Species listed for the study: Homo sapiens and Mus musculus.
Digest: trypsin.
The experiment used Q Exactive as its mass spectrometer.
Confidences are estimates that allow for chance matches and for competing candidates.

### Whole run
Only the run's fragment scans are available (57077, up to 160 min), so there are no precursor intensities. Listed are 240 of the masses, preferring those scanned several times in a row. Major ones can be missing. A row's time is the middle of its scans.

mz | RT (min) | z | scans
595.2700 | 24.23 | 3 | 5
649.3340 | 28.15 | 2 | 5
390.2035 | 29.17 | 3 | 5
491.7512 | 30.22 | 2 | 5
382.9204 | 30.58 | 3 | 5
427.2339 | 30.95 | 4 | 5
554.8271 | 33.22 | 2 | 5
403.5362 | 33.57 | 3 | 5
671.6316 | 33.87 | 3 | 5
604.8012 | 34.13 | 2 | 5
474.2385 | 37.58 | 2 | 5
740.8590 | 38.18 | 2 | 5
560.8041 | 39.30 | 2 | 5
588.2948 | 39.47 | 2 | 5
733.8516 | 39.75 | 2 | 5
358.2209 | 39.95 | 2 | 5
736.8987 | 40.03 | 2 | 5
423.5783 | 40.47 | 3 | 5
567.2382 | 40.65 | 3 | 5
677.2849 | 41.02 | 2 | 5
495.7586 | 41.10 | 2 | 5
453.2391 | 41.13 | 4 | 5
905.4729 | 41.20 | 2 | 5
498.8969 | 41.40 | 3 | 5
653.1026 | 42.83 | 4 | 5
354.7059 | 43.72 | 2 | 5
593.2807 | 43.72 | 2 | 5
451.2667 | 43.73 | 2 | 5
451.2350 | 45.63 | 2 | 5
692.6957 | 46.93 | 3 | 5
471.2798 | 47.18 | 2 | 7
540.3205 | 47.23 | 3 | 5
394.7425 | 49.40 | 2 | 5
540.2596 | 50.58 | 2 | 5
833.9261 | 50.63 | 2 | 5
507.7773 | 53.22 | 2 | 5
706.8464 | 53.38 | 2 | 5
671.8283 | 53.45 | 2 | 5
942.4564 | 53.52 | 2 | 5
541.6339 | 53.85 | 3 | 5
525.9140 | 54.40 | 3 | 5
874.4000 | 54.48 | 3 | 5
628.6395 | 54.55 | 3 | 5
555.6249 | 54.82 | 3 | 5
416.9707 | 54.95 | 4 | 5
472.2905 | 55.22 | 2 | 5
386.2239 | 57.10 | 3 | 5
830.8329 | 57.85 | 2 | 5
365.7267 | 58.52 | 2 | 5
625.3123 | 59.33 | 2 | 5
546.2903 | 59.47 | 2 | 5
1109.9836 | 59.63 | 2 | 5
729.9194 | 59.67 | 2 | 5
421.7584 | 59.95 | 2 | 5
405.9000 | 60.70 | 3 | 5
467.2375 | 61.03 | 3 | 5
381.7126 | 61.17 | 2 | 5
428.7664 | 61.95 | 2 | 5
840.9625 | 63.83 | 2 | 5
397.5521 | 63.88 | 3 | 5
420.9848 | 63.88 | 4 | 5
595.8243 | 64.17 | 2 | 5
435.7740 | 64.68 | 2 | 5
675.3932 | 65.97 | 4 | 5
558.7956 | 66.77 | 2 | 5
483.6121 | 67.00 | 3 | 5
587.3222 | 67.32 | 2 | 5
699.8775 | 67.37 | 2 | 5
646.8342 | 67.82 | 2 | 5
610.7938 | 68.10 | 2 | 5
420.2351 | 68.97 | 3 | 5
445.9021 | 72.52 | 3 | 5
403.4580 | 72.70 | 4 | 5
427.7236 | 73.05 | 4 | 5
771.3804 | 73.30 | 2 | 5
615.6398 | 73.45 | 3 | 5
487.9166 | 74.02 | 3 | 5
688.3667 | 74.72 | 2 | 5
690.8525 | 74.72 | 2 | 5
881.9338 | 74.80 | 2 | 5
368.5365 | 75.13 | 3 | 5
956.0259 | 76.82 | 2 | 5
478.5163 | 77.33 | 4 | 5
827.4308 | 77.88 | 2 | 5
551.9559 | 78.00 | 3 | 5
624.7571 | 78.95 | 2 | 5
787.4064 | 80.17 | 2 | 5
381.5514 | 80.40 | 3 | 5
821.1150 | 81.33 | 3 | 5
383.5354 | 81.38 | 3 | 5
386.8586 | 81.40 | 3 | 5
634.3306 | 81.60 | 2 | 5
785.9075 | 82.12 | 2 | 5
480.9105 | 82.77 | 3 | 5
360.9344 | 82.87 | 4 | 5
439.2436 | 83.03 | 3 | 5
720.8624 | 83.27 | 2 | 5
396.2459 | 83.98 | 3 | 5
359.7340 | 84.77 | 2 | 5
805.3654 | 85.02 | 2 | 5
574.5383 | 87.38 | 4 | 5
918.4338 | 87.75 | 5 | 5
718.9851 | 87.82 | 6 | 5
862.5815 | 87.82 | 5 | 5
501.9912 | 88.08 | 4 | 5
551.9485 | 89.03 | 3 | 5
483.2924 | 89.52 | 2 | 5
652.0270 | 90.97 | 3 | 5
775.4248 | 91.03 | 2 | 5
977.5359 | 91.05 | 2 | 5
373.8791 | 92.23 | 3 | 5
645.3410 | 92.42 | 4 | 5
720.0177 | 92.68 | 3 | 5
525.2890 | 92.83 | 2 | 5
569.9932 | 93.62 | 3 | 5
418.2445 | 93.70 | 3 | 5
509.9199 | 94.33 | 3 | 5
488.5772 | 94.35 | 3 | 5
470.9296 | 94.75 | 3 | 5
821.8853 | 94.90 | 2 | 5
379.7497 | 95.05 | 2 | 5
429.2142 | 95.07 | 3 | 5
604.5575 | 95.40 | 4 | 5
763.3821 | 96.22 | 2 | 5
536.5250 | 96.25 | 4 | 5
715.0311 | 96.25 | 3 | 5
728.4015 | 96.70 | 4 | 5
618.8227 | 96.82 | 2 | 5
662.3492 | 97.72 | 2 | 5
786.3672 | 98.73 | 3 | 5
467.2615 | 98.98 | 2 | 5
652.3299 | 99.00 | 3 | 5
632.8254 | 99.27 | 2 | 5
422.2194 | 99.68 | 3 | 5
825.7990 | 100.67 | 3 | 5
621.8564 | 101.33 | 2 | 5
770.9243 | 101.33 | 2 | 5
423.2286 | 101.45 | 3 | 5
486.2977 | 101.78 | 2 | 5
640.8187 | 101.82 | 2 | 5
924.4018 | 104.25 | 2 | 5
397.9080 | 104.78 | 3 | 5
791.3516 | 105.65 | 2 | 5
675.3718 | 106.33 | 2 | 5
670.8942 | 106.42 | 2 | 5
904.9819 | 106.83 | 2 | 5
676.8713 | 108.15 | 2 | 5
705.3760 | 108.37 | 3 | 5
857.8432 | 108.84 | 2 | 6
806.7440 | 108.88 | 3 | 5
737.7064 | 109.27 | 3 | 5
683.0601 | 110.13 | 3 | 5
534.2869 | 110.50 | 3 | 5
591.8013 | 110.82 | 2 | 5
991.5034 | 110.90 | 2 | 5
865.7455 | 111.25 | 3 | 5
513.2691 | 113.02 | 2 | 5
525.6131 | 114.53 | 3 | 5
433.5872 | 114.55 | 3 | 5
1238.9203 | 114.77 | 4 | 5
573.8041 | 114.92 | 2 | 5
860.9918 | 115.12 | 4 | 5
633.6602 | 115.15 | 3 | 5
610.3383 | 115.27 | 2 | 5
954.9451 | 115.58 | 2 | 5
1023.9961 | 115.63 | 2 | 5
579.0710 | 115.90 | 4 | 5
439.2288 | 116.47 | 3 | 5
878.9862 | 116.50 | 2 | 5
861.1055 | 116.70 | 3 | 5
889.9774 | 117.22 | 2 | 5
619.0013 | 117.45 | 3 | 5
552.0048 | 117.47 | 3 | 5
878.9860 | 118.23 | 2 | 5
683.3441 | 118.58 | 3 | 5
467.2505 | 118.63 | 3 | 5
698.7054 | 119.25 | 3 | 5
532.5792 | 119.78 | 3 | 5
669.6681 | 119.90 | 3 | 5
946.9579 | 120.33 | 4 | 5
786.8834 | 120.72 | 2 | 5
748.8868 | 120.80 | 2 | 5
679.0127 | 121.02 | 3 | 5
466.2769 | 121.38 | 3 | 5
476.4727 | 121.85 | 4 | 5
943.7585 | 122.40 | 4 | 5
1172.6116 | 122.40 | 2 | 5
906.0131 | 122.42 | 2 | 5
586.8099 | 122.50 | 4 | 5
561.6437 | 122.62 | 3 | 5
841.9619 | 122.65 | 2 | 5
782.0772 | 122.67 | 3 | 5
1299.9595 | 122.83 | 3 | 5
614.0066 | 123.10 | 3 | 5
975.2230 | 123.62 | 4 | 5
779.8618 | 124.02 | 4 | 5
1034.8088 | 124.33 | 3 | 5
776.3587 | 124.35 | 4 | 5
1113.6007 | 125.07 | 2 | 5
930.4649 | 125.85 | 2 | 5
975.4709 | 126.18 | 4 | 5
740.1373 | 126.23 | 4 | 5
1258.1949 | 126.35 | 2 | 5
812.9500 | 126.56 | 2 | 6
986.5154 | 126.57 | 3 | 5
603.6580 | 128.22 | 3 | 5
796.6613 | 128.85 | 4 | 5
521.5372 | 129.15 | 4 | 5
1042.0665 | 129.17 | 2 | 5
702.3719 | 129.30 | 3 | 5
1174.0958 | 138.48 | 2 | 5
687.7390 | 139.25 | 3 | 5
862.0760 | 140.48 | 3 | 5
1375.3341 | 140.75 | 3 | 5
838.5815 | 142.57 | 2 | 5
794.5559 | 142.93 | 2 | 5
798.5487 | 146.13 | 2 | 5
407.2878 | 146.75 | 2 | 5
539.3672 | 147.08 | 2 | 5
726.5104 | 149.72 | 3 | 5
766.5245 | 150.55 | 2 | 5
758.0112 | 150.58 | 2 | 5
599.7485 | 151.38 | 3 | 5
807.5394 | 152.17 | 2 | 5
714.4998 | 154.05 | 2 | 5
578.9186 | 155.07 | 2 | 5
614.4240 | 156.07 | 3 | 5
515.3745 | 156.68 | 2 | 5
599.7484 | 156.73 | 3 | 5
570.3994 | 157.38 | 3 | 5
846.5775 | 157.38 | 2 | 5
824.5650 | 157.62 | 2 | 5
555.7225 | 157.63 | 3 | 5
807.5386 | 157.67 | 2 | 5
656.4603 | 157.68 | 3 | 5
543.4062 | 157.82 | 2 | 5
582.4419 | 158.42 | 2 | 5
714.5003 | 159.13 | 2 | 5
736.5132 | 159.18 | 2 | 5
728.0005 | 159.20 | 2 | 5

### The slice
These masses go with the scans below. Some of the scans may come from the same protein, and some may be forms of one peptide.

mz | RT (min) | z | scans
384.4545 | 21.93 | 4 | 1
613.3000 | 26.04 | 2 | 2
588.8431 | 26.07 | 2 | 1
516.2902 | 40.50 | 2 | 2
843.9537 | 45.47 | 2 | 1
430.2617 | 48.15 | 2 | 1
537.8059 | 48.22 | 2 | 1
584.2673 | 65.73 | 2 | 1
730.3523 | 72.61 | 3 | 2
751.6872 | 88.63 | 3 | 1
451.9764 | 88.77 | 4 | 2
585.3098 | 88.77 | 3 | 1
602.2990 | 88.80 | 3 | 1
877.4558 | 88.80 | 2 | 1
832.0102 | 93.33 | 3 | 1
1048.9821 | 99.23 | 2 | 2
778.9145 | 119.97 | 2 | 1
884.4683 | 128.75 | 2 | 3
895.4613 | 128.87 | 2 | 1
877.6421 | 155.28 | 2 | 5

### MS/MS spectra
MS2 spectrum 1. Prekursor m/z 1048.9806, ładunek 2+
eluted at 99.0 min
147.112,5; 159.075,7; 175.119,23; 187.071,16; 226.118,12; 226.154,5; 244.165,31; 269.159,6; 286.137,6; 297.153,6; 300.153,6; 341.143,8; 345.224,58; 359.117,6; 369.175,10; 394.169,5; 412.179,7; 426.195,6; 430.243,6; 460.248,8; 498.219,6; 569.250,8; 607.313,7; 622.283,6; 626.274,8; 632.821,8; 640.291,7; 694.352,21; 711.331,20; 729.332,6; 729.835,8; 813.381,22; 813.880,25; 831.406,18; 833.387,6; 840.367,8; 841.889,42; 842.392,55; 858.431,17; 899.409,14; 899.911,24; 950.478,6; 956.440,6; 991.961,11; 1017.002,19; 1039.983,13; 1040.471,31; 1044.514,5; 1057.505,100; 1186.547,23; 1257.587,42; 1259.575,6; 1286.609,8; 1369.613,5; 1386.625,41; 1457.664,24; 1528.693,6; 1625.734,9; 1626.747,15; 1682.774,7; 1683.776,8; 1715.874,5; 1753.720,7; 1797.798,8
Matches: {"DALDGPAAEAEPEHSFDGLR": "99%"}
Interpreted peaks: 159.075 = a2 | 175.119 = y1 | 187.071 = b2 | 226.118 = internal GPA | 286.137 = internal LDG | 297.153 = internal GPAA | 300.153 = b3 | 341.143 = internal DGPA | 345.224 = y3 | 369.175 = internal PAAE | 460.248 = y4 | 569.250 = b6 | 607.313 = y5 | 622.283 = b7-H2O | 640.291 = b7 | 694.352 = y6 | 711.331 = b8 | 729.332 = y13²⁺ | 729.835 = y13²⁺ 13C | 813.381 = y15²⁺ | 813.880 = y15²⁺ 13C | 831.406 = y7 | 833.387 = y16-NH3²⁺ | 840.367 = b9 | 841.889 = y16²⁺ | 842.392 = y16²⁺ 13C | 899.409 = y17²⁺ | 899.911 = y17²⁺ 13C | 1039.983 = parent-H2O²⁺ | 1057.505 = y9 | 1186.547 = y10 | 1257.587 = y11 | 1369.613 = y12-NH3 | 1386.625 = y12 | 1457.664 = y13 | 1528.693 = y14 | 1625.734 = y15 | 1626.747 = y15 13C | 1682.774 = y16 | 1683.776 = y16 13C | 1797.798 = y17

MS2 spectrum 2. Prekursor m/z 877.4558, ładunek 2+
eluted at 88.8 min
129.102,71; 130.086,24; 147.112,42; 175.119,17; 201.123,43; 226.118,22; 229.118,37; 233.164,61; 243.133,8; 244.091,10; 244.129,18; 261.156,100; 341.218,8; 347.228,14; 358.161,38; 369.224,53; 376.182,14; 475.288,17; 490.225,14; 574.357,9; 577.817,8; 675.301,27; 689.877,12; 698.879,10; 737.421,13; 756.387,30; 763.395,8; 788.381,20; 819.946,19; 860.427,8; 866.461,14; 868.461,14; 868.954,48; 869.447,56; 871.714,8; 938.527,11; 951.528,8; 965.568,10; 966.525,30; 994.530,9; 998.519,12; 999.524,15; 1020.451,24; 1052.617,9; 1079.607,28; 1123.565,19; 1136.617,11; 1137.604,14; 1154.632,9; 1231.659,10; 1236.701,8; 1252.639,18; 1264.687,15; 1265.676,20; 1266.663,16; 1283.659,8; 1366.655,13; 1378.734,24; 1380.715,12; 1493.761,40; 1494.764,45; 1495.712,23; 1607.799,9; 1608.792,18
Matches: {"DLEIERPILGQNDNK": "99%"}
Interpreted peaks: 129.102 = y1-H2O | 130.086 = y1-NH3 | 147.112 = y1 | 201.123 = a2 | 229.118 = b2 | 243.133 = internal LE | 244.129 = y2-NH3 | 261.156 = y2 | 358.161 = b3 | 376.182 = y3 | 490.225 = y4 | 577.817 = y10²⁺ | 675.301 = y6 | 689.877 = b12²⁺ | 698.879 = y12²⁺ | 756.387 = b6 | 763.395 = y13²⁺ | 788.381 = y7 | 819.946 = y14²⁺ | 868.461 = parent-H2O²⁺ | 868.954 = parent-NH3²⁺ | 938.527 = a8 | 966.525 = b8 | 998.519 = y9 | 999.524 = y9 13C | 1079.607 = b9 | 1136.617 = b10 | 1137.604 = y10-NH3 | 1154.632 = y10 | 1264.687 = b11 | 1283.659 = y11 | 1378.734 = b12 | 1493.761 = b13 | 1494.764 = b13 13C | 1607.799 = b14 | 1608.792 = b14 13C

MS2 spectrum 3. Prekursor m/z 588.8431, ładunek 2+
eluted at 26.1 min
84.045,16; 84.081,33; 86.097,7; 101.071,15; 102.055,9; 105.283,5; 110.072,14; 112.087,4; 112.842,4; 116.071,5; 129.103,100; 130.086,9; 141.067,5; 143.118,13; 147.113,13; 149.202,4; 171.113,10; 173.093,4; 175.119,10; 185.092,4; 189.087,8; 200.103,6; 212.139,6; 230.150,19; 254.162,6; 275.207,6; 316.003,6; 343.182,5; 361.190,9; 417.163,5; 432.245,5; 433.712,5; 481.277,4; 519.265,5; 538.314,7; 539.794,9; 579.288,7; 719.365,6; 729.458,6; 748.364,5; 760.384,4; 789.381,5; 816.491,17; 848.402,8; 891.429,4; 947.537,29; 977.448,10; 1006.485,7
Matches: {"TKMSAAQALKK": "99%"}
Interpreted peaks: 84.045 = Q-NH3 immonium | 84.081 = K-NH3 immonium | 86.097 = L/I immonium | 101.071 = Q immonium | 129.103 = y1-H2O | 130.086 = y1-NH3 | 147.113 = y1 | 212.139 = b2-H2O | 230.150 = b2 | 275.207 = y2 | 343.182 = b3-H2O | 361.190 = b3 | 519.265 = b5 | 538.314 = y10²⁺ | 729.458 = y7 | 789.381 = b8 | 816.491 = y8 | 947.537 = y9

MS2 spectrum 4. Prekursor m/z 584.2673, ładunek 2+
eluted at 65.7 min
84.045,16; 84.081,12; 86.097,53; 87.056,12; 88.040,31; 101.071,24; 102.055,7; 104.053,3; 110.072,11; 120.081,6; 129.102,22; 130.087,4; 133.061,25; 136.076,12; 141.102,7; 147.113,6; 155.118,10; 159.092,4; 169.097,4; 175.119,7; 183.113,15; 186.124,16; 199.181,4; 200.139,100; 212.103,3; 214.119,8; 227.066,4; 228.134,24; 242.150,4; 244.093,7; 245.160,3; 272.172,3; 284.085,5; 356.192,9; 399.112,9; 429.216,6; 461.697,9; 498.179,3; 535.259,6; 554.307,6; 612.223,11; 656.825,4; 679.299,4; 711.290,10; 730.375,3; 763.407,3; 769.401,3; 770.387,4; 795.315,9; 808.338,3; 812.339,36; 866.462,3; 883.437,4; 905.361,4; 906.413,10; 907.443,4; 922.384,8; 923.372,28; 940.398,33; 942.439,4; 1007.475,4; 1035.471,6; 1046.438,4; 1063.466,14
Matches: {"NLQTVNVDEN plus a sodium ion in place of a proton (+21.982 Da), site not determined": "90%"}
Interpreted peaks: 84.045 = E-H2O immonium | 86.097 = L/I immonium | 87.056 = a1 | 101.071 = Q immonium | 102.055 = E immonium | 133.061 = y1 | 186.124 = internal VN-CO | 200.139 = a2 | 214.119 = internal VN | 228.134 = b2 | 242.150 = internal LQ | 244.093 = y2-H2O | 356.192 = b3 | 399.112 = y3 | 498.179 = y4 | 612.223 = y5 | 711.290 = y6 | 795.315 = y7-NH3 | 812.339 = y7 | 922.384 = y8-H2O | 923.372 = y8-NH3 | 940.398 = y8 | 1007.475 = a9 | 1035.471 = b9

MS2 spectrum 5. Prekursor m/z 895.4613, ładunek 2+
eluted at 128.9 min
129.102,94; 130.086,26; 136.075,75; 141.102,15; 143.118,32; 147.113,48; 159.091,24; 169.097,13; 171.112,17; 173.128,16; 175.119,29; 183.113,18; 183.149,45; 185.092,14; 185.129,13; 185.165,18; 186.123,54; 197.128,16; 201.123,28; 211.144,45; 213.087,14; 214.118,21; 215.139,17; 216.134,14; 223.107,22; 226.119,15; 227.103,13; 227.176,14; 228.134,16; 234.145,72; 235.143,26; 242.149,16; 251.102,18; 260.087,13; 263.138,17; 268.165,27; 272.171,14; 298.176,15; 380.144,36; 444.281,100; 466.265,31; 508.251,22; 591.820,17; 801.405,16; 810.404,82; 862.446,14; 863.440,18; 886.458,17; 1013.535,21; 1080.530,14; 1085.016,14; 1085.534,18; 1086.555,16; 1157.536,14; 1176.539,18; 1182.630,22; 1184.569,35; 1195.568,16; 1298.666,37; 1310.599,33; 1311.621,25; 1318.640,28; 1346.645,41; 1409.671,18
Matches: {"GLPLVDDGGWNTVPISK with a sodium ion in place of a proton (+21.982 Da); the site is not settled": "90%"}
Interpreted peaks: 129.102 = y1-H2O | 130.086 = y1-NH3 | 143.118 = a2 | 147.113 = y1 | 159.091 = W immonium | 171.112 = b2 | 216.134 = y2-H2O | 234.145 = y2 | 268.165 = b3 | 298.176 = internal TVP | 444.281 = y4 | 801.405 = y15-H2O²⁺ | 810.404 = y15²⁺ | 886.458 = parent-H2O²⁺ | 1195.568 = y11 | 1310.599 = y12 | 1318.640 = a13 | 1346.645 = b13 | 1409.671 = y13

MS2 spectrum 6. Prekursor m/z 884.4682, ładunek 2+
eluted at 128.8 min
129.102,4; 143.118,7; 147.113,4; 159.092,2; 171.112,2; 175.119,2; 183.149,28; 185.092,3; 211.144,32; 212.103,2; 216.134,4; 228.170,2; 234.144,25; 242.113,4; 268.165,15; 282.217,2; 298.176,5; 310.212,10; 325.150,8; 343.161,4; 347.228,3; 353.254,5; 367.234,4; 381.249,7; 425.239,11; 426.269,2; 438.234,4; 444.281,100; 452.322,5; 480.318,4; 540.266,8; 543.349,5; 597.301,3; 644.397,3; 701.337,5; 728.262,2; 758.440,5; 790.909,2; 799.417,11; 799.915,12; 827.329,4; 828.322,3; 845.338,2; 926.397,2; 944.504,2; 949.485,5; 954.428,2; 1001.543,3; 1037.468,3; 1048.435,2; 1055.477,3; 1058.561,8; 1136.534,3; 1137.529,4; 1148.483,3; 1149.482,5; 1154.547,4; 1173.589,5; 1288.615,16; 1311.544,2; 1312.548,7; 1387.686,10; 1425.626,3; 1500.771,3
Relative to scan 5, this peptide measures about 21.99 Da lighter. The peaks in common include scan 5's b2, b3, y1, y2 and y4. Moved by the same mass, divided by the ion's charge: scan 5's y11 to 1173.589, y12 to 1288.615, y13 to 1387.686, y15²⁺ to 799.417.
Matches: {"GLPLVDDGGWNTVPISK": "99%"}
Interpreted peaks: 129.102 = y1-H2O | 143.118 = a2 | 147.113 = y1 | 159.092 = W immonium | 171.112 = b2 | 183.149 = internal LP-CO | 211.144 = internal LP | 216.134 = y2-H2O | 234.144 = y2 | 268.165 = b3 | 298.176 = internal TVP | 310.212 = internal PLV | 347.228 = y3 | 353.254 = a4 | 381.249 = b4 | 425.239 = internal PLVD | 426.269 = y4-H2O | 444.281 = y4 | 452.322 = a5 | 480.318 = b5 | 540.266 = internal PLVDD | 543.349 = y5 | 644.397 = y6 | 758.440 = y7 | 799.417 = y15²⁺ | 799.915 = y15²⁺ 13C | 1001.543 = y9 | 1058.561 = y10 | 1173.589 = y11 | 1288.615 = y12 | 1387.686 = y13 | 1500.771 = y14

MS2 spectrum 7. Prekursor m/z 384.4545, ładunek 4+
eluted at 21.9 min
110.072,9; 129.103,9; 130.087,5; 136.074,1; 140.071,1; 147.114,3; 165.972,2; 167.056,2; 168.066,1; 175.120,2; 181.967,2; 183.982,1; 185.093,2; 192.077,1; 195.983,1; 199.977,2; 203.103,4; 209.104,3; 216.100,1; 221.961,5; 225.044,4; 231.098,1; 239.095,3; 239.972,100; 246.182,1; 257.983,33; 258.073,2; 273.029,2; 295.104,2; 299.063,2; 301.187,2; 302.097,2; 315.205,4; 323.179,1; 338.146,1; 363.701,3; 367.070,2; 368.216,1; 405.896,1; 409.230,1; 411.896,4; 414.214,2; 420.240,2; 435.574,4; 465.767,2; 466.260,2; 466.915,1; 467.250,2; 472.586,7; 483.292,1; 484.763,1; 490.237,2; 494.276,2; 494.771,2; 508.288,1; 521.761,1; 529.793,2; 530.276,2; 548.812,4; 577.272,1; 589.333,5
Matches: {"TEAHKEIHSQQVK": "99%"}
Interpreted peaks: 110.072 = H immonium | 129.103 = y1-H2O | 130.087 = y1-NH3 | 147.114 = y1 | 203.103 = a2 | 231.098 = b2 | 246.182 = y2 | 363.701 = y6²⁺ | 411.896 = y10³⁺ | 420.240 = y7²⁺ | 435.574 = y11³⁺ | 484.763 = y8²⁺ | 548.812 = y9²⁺ | 589.333 = y5

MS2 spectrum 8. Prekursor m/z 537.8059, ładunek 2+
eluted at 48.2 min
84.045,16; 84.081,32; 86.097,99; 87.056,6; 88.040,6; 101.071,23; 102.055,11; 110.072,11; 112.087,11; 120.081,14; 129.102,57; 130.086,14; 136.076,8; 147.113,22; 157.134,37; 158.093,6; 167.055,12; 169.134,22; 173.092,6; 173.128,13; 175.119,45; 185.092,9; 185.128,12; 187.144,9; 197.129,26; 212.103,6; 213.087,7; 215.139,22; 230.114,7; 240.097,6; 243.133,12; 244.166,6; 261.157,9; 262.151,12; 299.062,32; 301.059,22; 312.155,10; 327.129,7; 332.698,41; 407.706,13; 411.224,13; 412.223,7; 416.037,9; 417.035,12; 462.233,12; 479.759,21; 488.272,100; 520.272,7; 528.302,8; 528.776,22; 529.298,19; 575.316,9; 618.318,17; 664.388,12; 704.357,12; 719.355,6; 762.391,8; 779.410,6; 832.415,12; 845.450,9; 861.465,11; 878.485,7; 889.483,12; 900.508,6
Matches: {"VPVDVAYRR": "99%"}
Interpreted peaks: 88.040 = D immonium | 112.087 = R-NH3 immonium | 136.076 = Y immonium | 158.093 = y1-NH3 | 169.134 = a2 | 175.119 = y1 | 197.129 = b2 | 312.155 = internal PVD | 332.698 = y5²⁺ | 411.224 = b4 | 479.759 = y8-NH3²⁺ | 488.272 = y8²⁺ | 529.298 = parent-NH3²⁺ | 664.388 = y5 | 762.391 = y6-NH3 | 779.410 = y6 | 861.465 = y7-NH3 | 878.485 = y7

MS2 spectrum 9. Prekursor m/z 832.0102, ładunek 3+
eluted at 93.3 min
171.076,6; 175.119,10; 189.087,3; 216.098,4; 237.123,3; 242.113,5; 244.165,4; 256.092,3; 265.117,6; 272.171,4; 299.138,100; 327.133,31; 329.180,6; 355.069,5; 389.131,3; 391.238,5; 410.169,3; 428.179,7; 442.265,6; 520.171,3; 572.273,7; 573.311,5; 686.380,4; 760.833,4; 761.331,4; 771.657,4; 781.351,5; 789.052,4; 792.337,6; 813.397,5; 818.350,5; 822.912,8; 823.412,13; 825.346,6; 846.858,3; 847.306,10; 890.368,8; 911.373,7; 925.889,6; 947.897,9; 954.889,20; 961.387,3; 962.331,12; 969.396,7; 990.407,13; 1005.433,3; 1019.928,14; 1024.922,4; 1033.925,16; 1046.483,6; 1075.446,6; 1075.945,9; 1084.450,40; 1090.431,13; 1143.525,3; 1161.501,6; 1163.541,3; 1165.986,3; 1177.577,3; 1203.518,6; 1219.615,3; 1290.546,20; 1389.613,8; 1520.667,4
Matches: not identified

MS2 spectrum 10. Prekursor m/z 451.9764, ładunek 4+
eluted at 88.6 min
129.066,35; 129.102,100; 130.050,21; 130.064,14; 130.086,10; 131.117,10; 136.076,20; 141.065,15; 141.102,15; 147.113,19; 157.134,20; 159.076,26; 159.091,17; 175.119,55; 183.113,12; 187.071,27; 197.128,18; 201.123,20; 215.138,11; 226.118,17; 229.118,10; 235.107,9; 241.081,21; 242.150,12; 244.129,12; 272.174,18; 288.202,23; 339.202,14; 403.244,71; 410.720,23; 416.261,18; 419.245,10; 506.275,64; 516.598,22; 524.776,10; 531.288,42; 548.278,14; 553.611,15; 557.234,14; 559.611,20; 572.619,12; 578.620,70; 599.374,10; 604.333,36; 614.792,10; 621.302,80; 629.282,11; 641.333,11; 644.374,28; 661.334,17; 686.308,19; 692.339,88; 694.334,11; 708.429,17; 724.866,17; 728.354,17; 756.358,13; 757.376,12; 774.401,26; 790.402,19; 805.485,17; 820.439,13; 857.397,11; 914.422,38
Matches: {"AGEVERDLDKADSMIR": "99%"}
Interpreted peaks: 129.066 = b2 | 175.119 = y1 | 288.202 = y2 | 410.720 = y7²⁺ | 419.245 = y3 | 506.275 = y4 | 516.598 = y13³⁺ | 524.776 = y9²⁺ | 548.278 = b10-H2O²⁺ | 559.611 = y14³⁺ | 578.620 = y15³⁺ | 621.302 = y5 | 692.339 = y6 | 724.866 = y12²⁺ | 774.401 = y13²⁺ | 820.439 = y7

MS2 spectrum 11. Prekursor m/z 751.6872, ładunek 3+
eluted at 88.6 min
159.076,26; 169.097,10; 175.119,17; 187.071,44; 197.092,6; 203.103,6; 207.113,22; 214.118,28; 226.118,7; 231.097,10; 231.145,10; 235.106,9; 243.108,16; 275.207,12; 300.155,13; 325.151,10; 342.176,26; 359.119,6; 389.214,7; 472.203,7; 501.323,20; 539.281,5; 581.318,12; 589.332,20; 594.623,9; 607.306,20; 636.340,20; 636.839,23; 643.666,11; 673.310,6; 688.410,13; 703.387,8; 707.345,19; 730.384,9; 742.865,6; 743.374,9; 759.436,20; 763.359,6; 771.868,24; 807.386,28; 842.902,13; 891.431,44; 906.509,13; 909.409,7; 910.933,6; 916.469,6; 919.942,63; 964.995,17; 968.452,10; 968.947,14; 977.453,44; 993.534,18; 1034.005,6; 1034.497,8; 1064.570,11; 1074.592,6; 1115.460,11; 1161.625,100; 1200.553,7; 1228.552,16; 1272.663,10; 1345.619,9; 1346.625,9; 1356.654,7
Against scan 1, this peptide measures about 156.09 Da heavier. Recurring here: that scan's b2, b3 and y1. Shifted by that mass, divided by the ion's charge: that scan's y3 to 501.323 (y4 here), y13²⁺ to 807.386 (y14²⁺ here), y15²⁺ to 891.431 (y16²⁺ here), y16²⁺ to 919.942 (y17²⁺ here), y17²⁺ to 977.453 (y18²⁺ here).
Matches: {"DALDGPAAEAEPEHSFDGLRR": "99%"}
Interpreted peaks: 159.076 = a2 | 169.097 = internal PA | 175.119 = y1 | 187.071 = b2 | 207.113 = internal SF-CO | 226.118 = internal GPA | 235.106 = internal SF | 300.155 = b3 | 472.203 = b5 | 501.323 = y4 | 607.306 = y10²⁺ | 707.345 = y12²⁺ | 763.359 = y13-NH3²⁺ | 771.868 = y13²⁺ | 807.386 = y14²⁺ | 842.902 = y15²⁺ | 891.431 = y16²⁺ | 910.933 = y17-H2O²⁺ | 919.942 = y17²⁺ | 968.452 = y18-H2O²⁺ | 968.947 = y18-NH3²⁺ | 977.453 = y18²⁺ | 1034.005 = y19²⁺

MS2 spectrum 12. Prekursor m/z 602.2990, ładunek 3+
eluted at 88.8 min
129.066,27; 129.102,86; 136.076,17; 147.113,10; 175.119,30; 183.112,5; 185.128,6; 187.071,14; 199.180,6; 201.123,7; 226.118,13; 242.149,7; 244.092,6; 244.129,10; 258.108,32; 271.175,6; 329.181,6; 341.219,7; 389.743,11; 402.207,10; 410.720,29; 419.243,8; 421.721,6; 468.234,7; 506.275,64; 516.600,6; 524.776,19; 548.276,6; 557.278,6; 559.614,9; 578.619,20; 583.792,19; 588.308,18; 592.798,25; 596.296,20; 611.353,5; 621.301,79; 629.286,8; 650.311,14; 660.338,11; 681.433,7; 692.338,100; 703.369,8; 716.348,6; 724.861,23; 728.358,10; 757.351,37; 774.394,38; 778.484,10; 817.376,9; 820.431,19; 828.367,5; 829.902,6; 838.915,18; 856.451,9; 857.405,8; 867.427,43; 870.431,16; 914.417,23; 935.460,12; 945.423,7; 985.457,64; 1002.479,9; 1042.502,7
Same neutral mass as scan 10, at another charge and at about the same time. Shared peaks include scan 10's y7, y7²⁺, y9²⁺, y12²⁺, y13²⁺, y13³⁺, y14³⁺ and y15³⁺.
Matches: {"AGEVERDLDKADSMIR": "99%"}
Interpreted peaks: 129.066 = b2 | 175.119 = y1 | 187.071 = internal GE | 244.129 = internal DK | 258.108 = b3 | 271.175 = y2-NH3 | 402.207 = y7-NH3²⁺ | 410.720 = y7²⁺ | 419.243 = y3 | 468.234 = y8²⁺ | 506.275 = y4 | 516.600 = y13³⁺ | 524.776 = y9²⁺ | 548.276 = b10-H2O²⁺ | 557.278 = b10²⁺ | 559.614 = y14³⁺ | 578.619 = y15³⁺ | 583.792 = b11-H2O²⁺ | 592.798 = b11²⁺ | 596.296 = parent-H2O³⁺ | 621.301 = y5 | 650.311 = b12²⁺ | 660.338 = y11²⁺ | 692.338 = y6 | 716.348 = y12-NH3²⁺ | 724.861 = y12²⁺ | 757.351 = b7 | 774.394 = y13²⁺ | 820.431 = y7 | 838.915 = y14²⁺ | 867.427 = y15²⁺ | 870.431 = b8 | 935.460 = y8 | 985.457 = b9

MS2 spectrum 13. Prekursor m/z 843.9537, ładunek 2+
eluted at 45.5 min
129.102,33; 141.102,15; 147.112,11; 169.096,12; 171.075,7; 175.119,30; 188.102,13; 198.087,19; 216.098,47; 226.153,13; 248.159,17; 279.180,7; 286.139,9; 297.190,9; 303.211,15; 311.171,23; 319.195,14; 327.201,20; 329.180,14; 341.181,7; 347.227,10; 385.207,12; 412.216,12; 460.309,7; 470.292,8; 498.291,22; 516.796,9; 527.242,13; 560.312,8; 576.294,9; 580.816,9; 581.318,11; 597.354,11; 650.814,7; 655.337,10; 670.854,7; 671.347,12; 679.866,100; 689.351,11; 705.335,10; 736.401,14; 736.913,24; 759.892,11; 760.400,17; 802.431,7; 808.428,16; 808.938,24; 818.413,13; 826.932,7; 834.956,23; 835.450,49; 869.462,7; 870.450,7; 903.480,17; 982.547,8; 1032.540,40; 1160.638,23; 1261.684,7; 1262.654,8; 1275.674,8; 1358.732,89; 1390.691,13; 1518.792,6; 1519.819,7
Matches: {"APKDDKTIIEEQATK": "99%"}
Interpreted peaks: 129.102 = y1-H2O | 141.102 = a2 | 147.112 = y1 | 169.096 = b2 | 248.159 = y2 | 279.180 = b3-H2O | 297.190 = b3 | 319.195 = y3 | 341.181 = internal PKD | 412.216 = b4 | 527.242 = b5 | 576.294 = y5 | 580.816 = y10²⁺ | 581.318 = y10²⁺ 13C | 655.337 = b6 | 705.335 = y6 | 759.892 = y13²⁺ | 760.400 = y13²⁺ 13C | 808.428 = y14²⁺ | 818.413 = y7 | 869.462 = b8 | 982.547 = b9 | 1032.540 = y9 | 1160.638 = y10 | 1275.674 = y11 | 1390.691 = y12 | 1518.792 = y13

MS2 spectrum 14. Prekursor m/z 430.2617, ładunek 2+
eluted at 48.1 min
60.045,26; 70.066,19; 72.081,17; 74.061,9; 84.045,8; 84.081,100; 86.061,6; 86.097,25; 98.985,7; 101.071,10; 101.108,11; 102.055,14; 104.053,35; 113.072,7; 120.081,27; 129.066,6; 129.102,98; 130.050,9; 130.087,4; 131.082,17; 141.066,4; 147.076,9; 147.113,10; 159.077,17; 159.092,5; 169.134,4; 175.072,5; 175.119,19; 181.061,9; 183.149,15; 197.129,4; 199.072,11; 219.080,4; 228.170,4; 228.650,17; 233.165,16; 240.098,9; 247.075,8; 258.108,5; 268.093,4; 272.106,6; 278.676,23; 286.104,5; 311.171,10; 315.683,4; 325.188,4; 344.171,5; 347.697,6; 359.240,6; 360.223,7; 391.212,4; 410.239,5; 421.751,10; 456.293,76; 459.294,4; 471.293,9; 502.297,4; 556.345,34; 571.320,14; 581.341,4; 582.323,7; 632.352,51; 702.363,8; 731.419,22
Matches: {"KVGTLWR": "90%"}
Interpreted peaks: 72.081 = V immonium | 74.061 = T immonium | 84.081 = K-NH3 immonium | 86.097 = L/I immonium | 101.108 = a1 | 159.092 = W immonium | 175.119 = y1 | 228.170 = b2 | 344.171 = y2-NH3 | 421.751 = parent-NH3²⁺ | 632.352 = y5 | 731.419 = y6
Likely interfering peptide: GTMDPALR (2+), giving 159.077 = b2 | 359.240 = y3 | 456.293 = y4 | 571.320 = y5 | 702.363 = y6

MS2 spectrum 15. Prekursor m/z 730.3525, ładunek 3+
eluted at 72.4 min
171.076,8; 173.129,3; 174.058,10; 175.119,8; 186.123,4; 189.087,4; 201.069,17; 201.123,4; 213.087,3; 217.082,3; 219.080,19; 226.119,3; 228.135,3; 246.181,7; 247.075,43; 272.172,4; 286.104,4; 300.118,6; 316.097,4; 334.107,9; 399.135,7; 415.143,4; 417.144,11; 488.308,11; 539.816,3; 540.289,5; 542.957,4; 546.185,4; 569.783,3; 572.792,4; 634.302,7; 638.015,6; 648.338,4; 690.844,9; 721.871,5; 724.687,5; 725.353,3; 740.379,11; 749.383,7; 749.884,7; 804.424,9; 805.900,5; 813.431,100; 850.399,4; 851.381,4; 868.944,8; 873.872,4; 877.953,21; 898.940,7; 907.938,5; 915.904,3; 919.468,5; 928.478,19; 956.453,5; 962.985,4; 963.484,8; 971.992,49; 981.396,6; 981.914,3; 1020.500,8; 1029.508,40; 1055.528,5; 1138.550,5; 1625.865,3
Matches: {"MDSTEPAYSEKR(+28.03)YDEIVK": "45%", "MDSTEPAYSEK(+28.03)RYDEIVK": "45%"}
Positional isomers that this scan does not fully resolve.
Interpreted peaks, taking the likeliest candidate: 171.076 = internal ST-H2O | 189.087 = internal ST | 217.082 = internal SE | 219.080 = a2 | 246.181 = y2 | 247.075 = b2 | 316.097 = b3-H2O | 334.107 = b3 | 417.144 = b4-H2O | 488.308 = y4 | 539.816 = y8²⁺ | 546.185 = b5-H2O | 804.424 = y13-H2O²⁺ | 813.431 = y13²⁺ | 851.381 = b14²⁺ | 868.944 = y14-H2O²⁺ | 877.953 = y14²⁺ | 915.904 = b15²⁺ | 919.468 = y15-H2O²⁺ | 928.478 = y15²⁺ | 962.985 = y16-H2O²⁺ | 963.484 = y16-NH3²⁺ | 971.992 = y16²⁺ | 1020.500 = y17-H2O²⁺ | 1029.508 = y17²⁺ | 1625.865 = y13

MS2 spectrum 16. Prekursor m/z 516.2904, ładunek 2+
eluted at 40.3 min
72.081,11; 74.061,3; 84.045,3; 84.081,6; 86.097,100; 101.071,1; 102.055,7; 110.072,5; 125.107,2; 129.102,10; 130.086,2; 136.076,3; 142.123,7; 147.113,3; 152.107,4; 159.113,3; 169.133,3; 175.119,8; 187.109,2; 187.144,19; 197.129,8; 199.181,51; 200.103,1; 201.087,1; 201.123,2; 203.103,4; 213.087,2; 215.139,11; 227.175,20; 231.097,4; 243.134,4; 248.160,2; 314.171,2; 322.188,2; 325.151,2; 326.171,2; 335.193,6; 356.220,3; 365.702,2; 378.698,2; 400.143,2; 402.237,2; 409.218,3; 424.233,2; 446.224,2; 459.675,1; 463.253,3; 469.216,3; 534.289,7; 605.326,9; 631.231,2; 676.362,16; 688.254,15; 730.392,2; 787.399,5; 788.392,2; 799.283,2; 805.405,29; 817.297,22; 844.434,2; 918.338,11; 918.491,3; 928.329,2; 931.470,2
Matches: {"LLEAAAQSTK": "99%"}
Interpreted peaks: 74.061 = T immonium | 84.045 = E-H2O immonium | 84.081 = K-NH3 immonium | 86.097 = L/I immonium | 101.071 = Q immonium | 102.055 = E immonium | 129.102 = y1-H2O | 130.086 = y1-NH3 | 147.113 = y1 | 199.181 = a2 | 200.103 = internal AQ | 201.087 = internal EA | 215.139 = internal LE-CO | 227.175 = b2 | 243.134 = internal LE | 248.160 = y2 | 314.171 = internal LEA | 335.193 = y3 | 356.220 = b3 | 446.224 = y4-NH3 | 463.253 = y4 | 534.289 = y5 | 605.326 = y6 | 676.362 = y7 | 787.399 = y8-H2O | 805.405 = y8 | 918.491 = y9

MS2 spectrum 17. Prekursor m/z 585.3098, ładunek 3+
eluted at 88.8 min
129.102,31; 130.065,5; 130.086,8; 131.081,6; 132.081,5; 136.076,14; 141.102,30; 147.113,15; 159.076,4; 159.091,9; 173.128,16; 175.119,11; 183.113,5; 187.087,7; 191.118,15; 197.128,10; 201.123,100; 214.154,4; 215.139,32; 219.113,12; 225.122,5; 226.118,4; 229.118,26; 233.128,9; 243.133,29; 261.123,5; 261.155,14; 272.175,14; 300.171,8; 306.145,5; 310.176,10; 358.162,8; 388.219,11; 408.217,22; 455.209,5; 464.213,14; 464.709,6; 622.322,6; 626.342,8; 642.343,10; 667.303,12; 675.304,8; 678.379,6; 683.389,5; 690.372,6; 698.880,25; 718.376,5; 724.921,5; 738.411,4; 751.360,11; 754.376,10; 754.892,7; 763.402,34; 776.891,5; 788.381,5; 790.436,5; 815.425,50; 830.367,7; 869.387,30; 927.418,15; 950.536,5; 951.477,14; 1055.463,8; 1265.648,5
The same neutral mass as scan 2, in a different charge state and at about the same time. The peaks in common include that scan's b2, b3, y1, y2, y6, y7, y12²⁺ and y13²⁺.
Matches: {"DLEIERPILGQNDNK": "99%"}
Interpreted peaks: 129.102 = y1-H2O | 130.086 = y1-NH3 | 131.081 = y2²⁺ | 147.113 = y1 | 201.123 = a2 | 229.118 = b2 | 261.155 = y2 | 358.162 = b3 | 642.343 = y11²⁺ | 675.304 = y6 | 690.372 = y12-NH3²⁺ | 698.880 = y12²⁺ | 754.892 = y13-NH3²⁺ | 763.402 = y13²⁺ | 788.381 = y7 | 1265.648 = y11-H2O

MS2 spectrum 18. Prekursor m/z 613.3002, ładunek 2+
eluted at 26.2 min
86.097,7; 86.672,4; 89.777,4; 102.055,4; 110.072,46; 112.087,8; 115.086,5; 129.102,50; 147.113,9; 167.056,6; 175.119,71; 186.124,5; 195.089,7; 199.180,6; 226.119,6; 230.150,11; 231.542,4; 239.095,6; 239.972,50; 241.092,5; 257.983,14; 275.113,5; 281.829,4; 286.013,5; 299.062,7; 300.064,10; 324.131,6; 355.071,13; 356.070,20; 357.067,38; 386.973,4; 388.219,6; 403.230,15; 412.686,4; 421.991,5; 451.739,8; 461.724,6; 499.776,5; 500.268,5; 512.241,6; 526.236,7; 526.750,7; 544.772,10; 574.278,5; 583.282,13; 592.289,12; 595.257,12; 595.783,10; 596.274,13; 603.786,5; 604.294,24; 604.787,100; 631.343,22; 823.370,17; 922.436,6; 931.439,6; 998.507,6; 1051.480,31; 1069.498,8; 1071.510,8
Matches: {"HGERDVEVER": "99%"}
Interpreted peaks: 102.055 = E immonium | 110.072 = H immonium | 112.087 = R-NH3 immonium | 175.119 = y1 | 195.089 = b2 | 324.131 = b3 | 403.230 = y3 | 451.739 = y7²⁺ | 461.724 = b8²⁺ | 544.772 = y9²⁺ | 595.257 = b5 | 604.294 = parent-H2O²⁺ | 604.787 = parent-NH3²⁺ | 631.343 = y5 | 823.370 = b7 | 922.436 = b8 | 1051.480 = b9 | 1071.510 = y9-NH3

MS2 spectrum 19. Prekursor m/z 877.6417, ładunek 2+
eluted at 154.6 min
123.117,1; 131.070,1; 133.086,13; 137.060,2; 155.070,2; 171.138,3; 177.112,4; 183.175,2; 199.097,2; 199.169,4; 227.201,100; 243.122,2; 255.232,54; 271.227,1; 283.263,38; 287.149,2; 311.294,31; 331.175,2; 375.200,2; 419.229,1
Matches: no confident match

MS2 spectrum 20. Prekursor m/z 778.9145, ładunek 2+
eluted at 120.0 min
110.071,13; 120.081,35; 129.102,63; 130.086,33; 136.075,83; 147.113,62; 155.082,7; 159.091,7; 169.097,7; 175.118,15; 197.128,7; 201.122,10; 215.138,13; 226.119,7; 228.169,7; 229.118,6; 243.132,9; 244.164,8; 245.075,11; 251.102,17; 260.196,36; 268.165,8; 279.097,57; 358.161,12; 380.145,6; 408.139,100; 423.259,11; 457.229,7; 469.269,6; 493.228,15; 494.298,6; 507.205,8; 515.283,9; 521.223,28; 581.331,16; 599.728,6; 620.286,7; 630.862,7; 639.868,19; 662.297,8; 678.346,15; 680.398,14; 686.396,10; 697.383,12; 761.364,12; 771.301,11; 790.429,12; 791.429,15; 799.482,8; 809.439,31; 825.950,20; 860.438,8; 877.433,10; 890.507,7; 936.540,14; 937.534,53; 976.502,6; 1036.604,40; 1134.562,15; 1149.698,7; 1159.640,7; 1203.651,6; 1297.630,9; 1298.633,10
Matches: {"YDEIVKEVSAYIK": "99%"}
Interpreted peaks: 129.102 = y1-H2O | 130.086 = y1-NH3 | 136.075 = Y immonium | 147.113 = y1 | 201.122 = internal EV-CO | 215.138 = internal EI-CO | 228.169 = internal VK | 229.118 = internal EV | 243.132 = internal EI | 245.075 = internal DE | 251.102 = a2 | 260.196 = y2 | 279.097 = b2 | 358.161 = internal DEI | 380.145 = a3 | 408.139 = b3 | 423.259 = y3 | 457.229 = internal DEIV | 469.269 = y8²⁺ | 493.228 = a4 | 494.298 = y4 | 521.223 = b4 | 581.331 = y5 | 620.286 = b5 | 630.862 = y11-H2O²⁺ | 639.868 = y11²⁺ | 680.398 = y6 | 697.383 = y12²⁺ | 791.429 = y7-H2O | 809.439 = y7 | 877.433 = b7 | 937.534 = y8 | 976.502 = b8 | 1036.604 = y9 | 1134.562 = b10 | 1149.698 = y10 | 1297.630 = b11 | 1298.633 = b11 13C
Likely interfering peptide: TSKETDVVNFDDIASSENLLHLTANRPK (4+), giving 244.164 = y2 | 662.297 = b6 | 686.396 = y6 | 761.364 = b7 | 799.482 = y7 | 860.438 = b8 | 936.540 = y8

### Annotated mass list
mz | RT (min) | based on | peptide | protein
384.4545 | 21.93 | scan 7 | TEAHKEIHSQQVK | STX18
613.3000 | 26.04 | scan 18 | HGERDVEVER | PLEC
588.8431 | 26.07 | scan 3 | TKMSAAQALKK | PLEC
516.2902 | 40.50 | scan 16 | LLEAAAQSTK | PLEC
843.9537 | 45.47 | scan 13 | APKDDKTIIEEQATK | NRBF2
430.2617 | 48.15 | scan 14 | KVGTLWR | EIF4G1
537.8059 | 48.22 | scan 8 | VPVDVAYRR | PLEC (or a close relative)
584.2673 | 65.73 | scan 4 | NLQTVNVDEN + a sodium ion in place of a proton (+21.982 Da) (site open) | RPL31
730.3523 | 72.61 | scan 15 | MDSTEPAYSEKR(+28.03)YDEIVK (site uncertain) | EEF1A2
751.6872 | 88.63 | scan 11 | DALDGPAAEAEPEHSFDGLRR | PLEC
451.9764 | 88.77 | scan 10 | AGEVERDLDKADSMIR | PLEC
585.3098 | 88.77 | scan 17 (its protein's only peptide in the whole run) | DLEIERPILGQNDNK | NDRG3 (rests on one peptide)
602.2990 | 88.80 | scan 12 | AGEVERDLDKADSMIR | PLEC
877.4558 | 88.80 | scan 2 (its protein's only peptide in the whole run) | DLEIERPILGQNDNK | NDRG3 (rests on one peptide)
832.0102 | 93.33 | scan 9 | no label | -
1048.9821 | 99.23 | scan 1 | DALDGPAAEAEPEHSFDGLR | PLEC
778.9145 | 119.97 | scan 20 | YDEIVKEVSAYIK | EEF1A2
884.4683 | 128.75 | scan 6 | GLPLVDDGGWNTVPISK | EIF4G1
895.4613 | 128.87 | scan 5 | GLPLVDDGGWNTVPISK plus a sodium ion in place of a proton (+21.982 Da), site not determined | EIF4G1
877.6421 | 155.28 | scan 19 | no label | -

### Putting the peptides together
- Scans 1, 3, 8, 10, 11, 12, 16 and 18: 7 peptides of Plectin (PLEC, Q15149). These scans cover residues 572-587, 1304-1313, 2768-2788, 2961-2969, 4503-4513 and 4600-4609 of its 4684 residues. 1 of the peptides could also come from a close relative.
- Scans 5, 6 and 14: 2 peptides of Eukaryotic translation initiation factor 4 gamma 1 (EIF4G1, Q04637). These scans cover residues 1043-1059 and 1391-1397 of its 1599 residues.
- Scans 15 and 20: 2 peptides of Elongation factor 1-alpha 2 (EEF1A2, Q05639). These scans cover residues 155-179 of its 463 residues.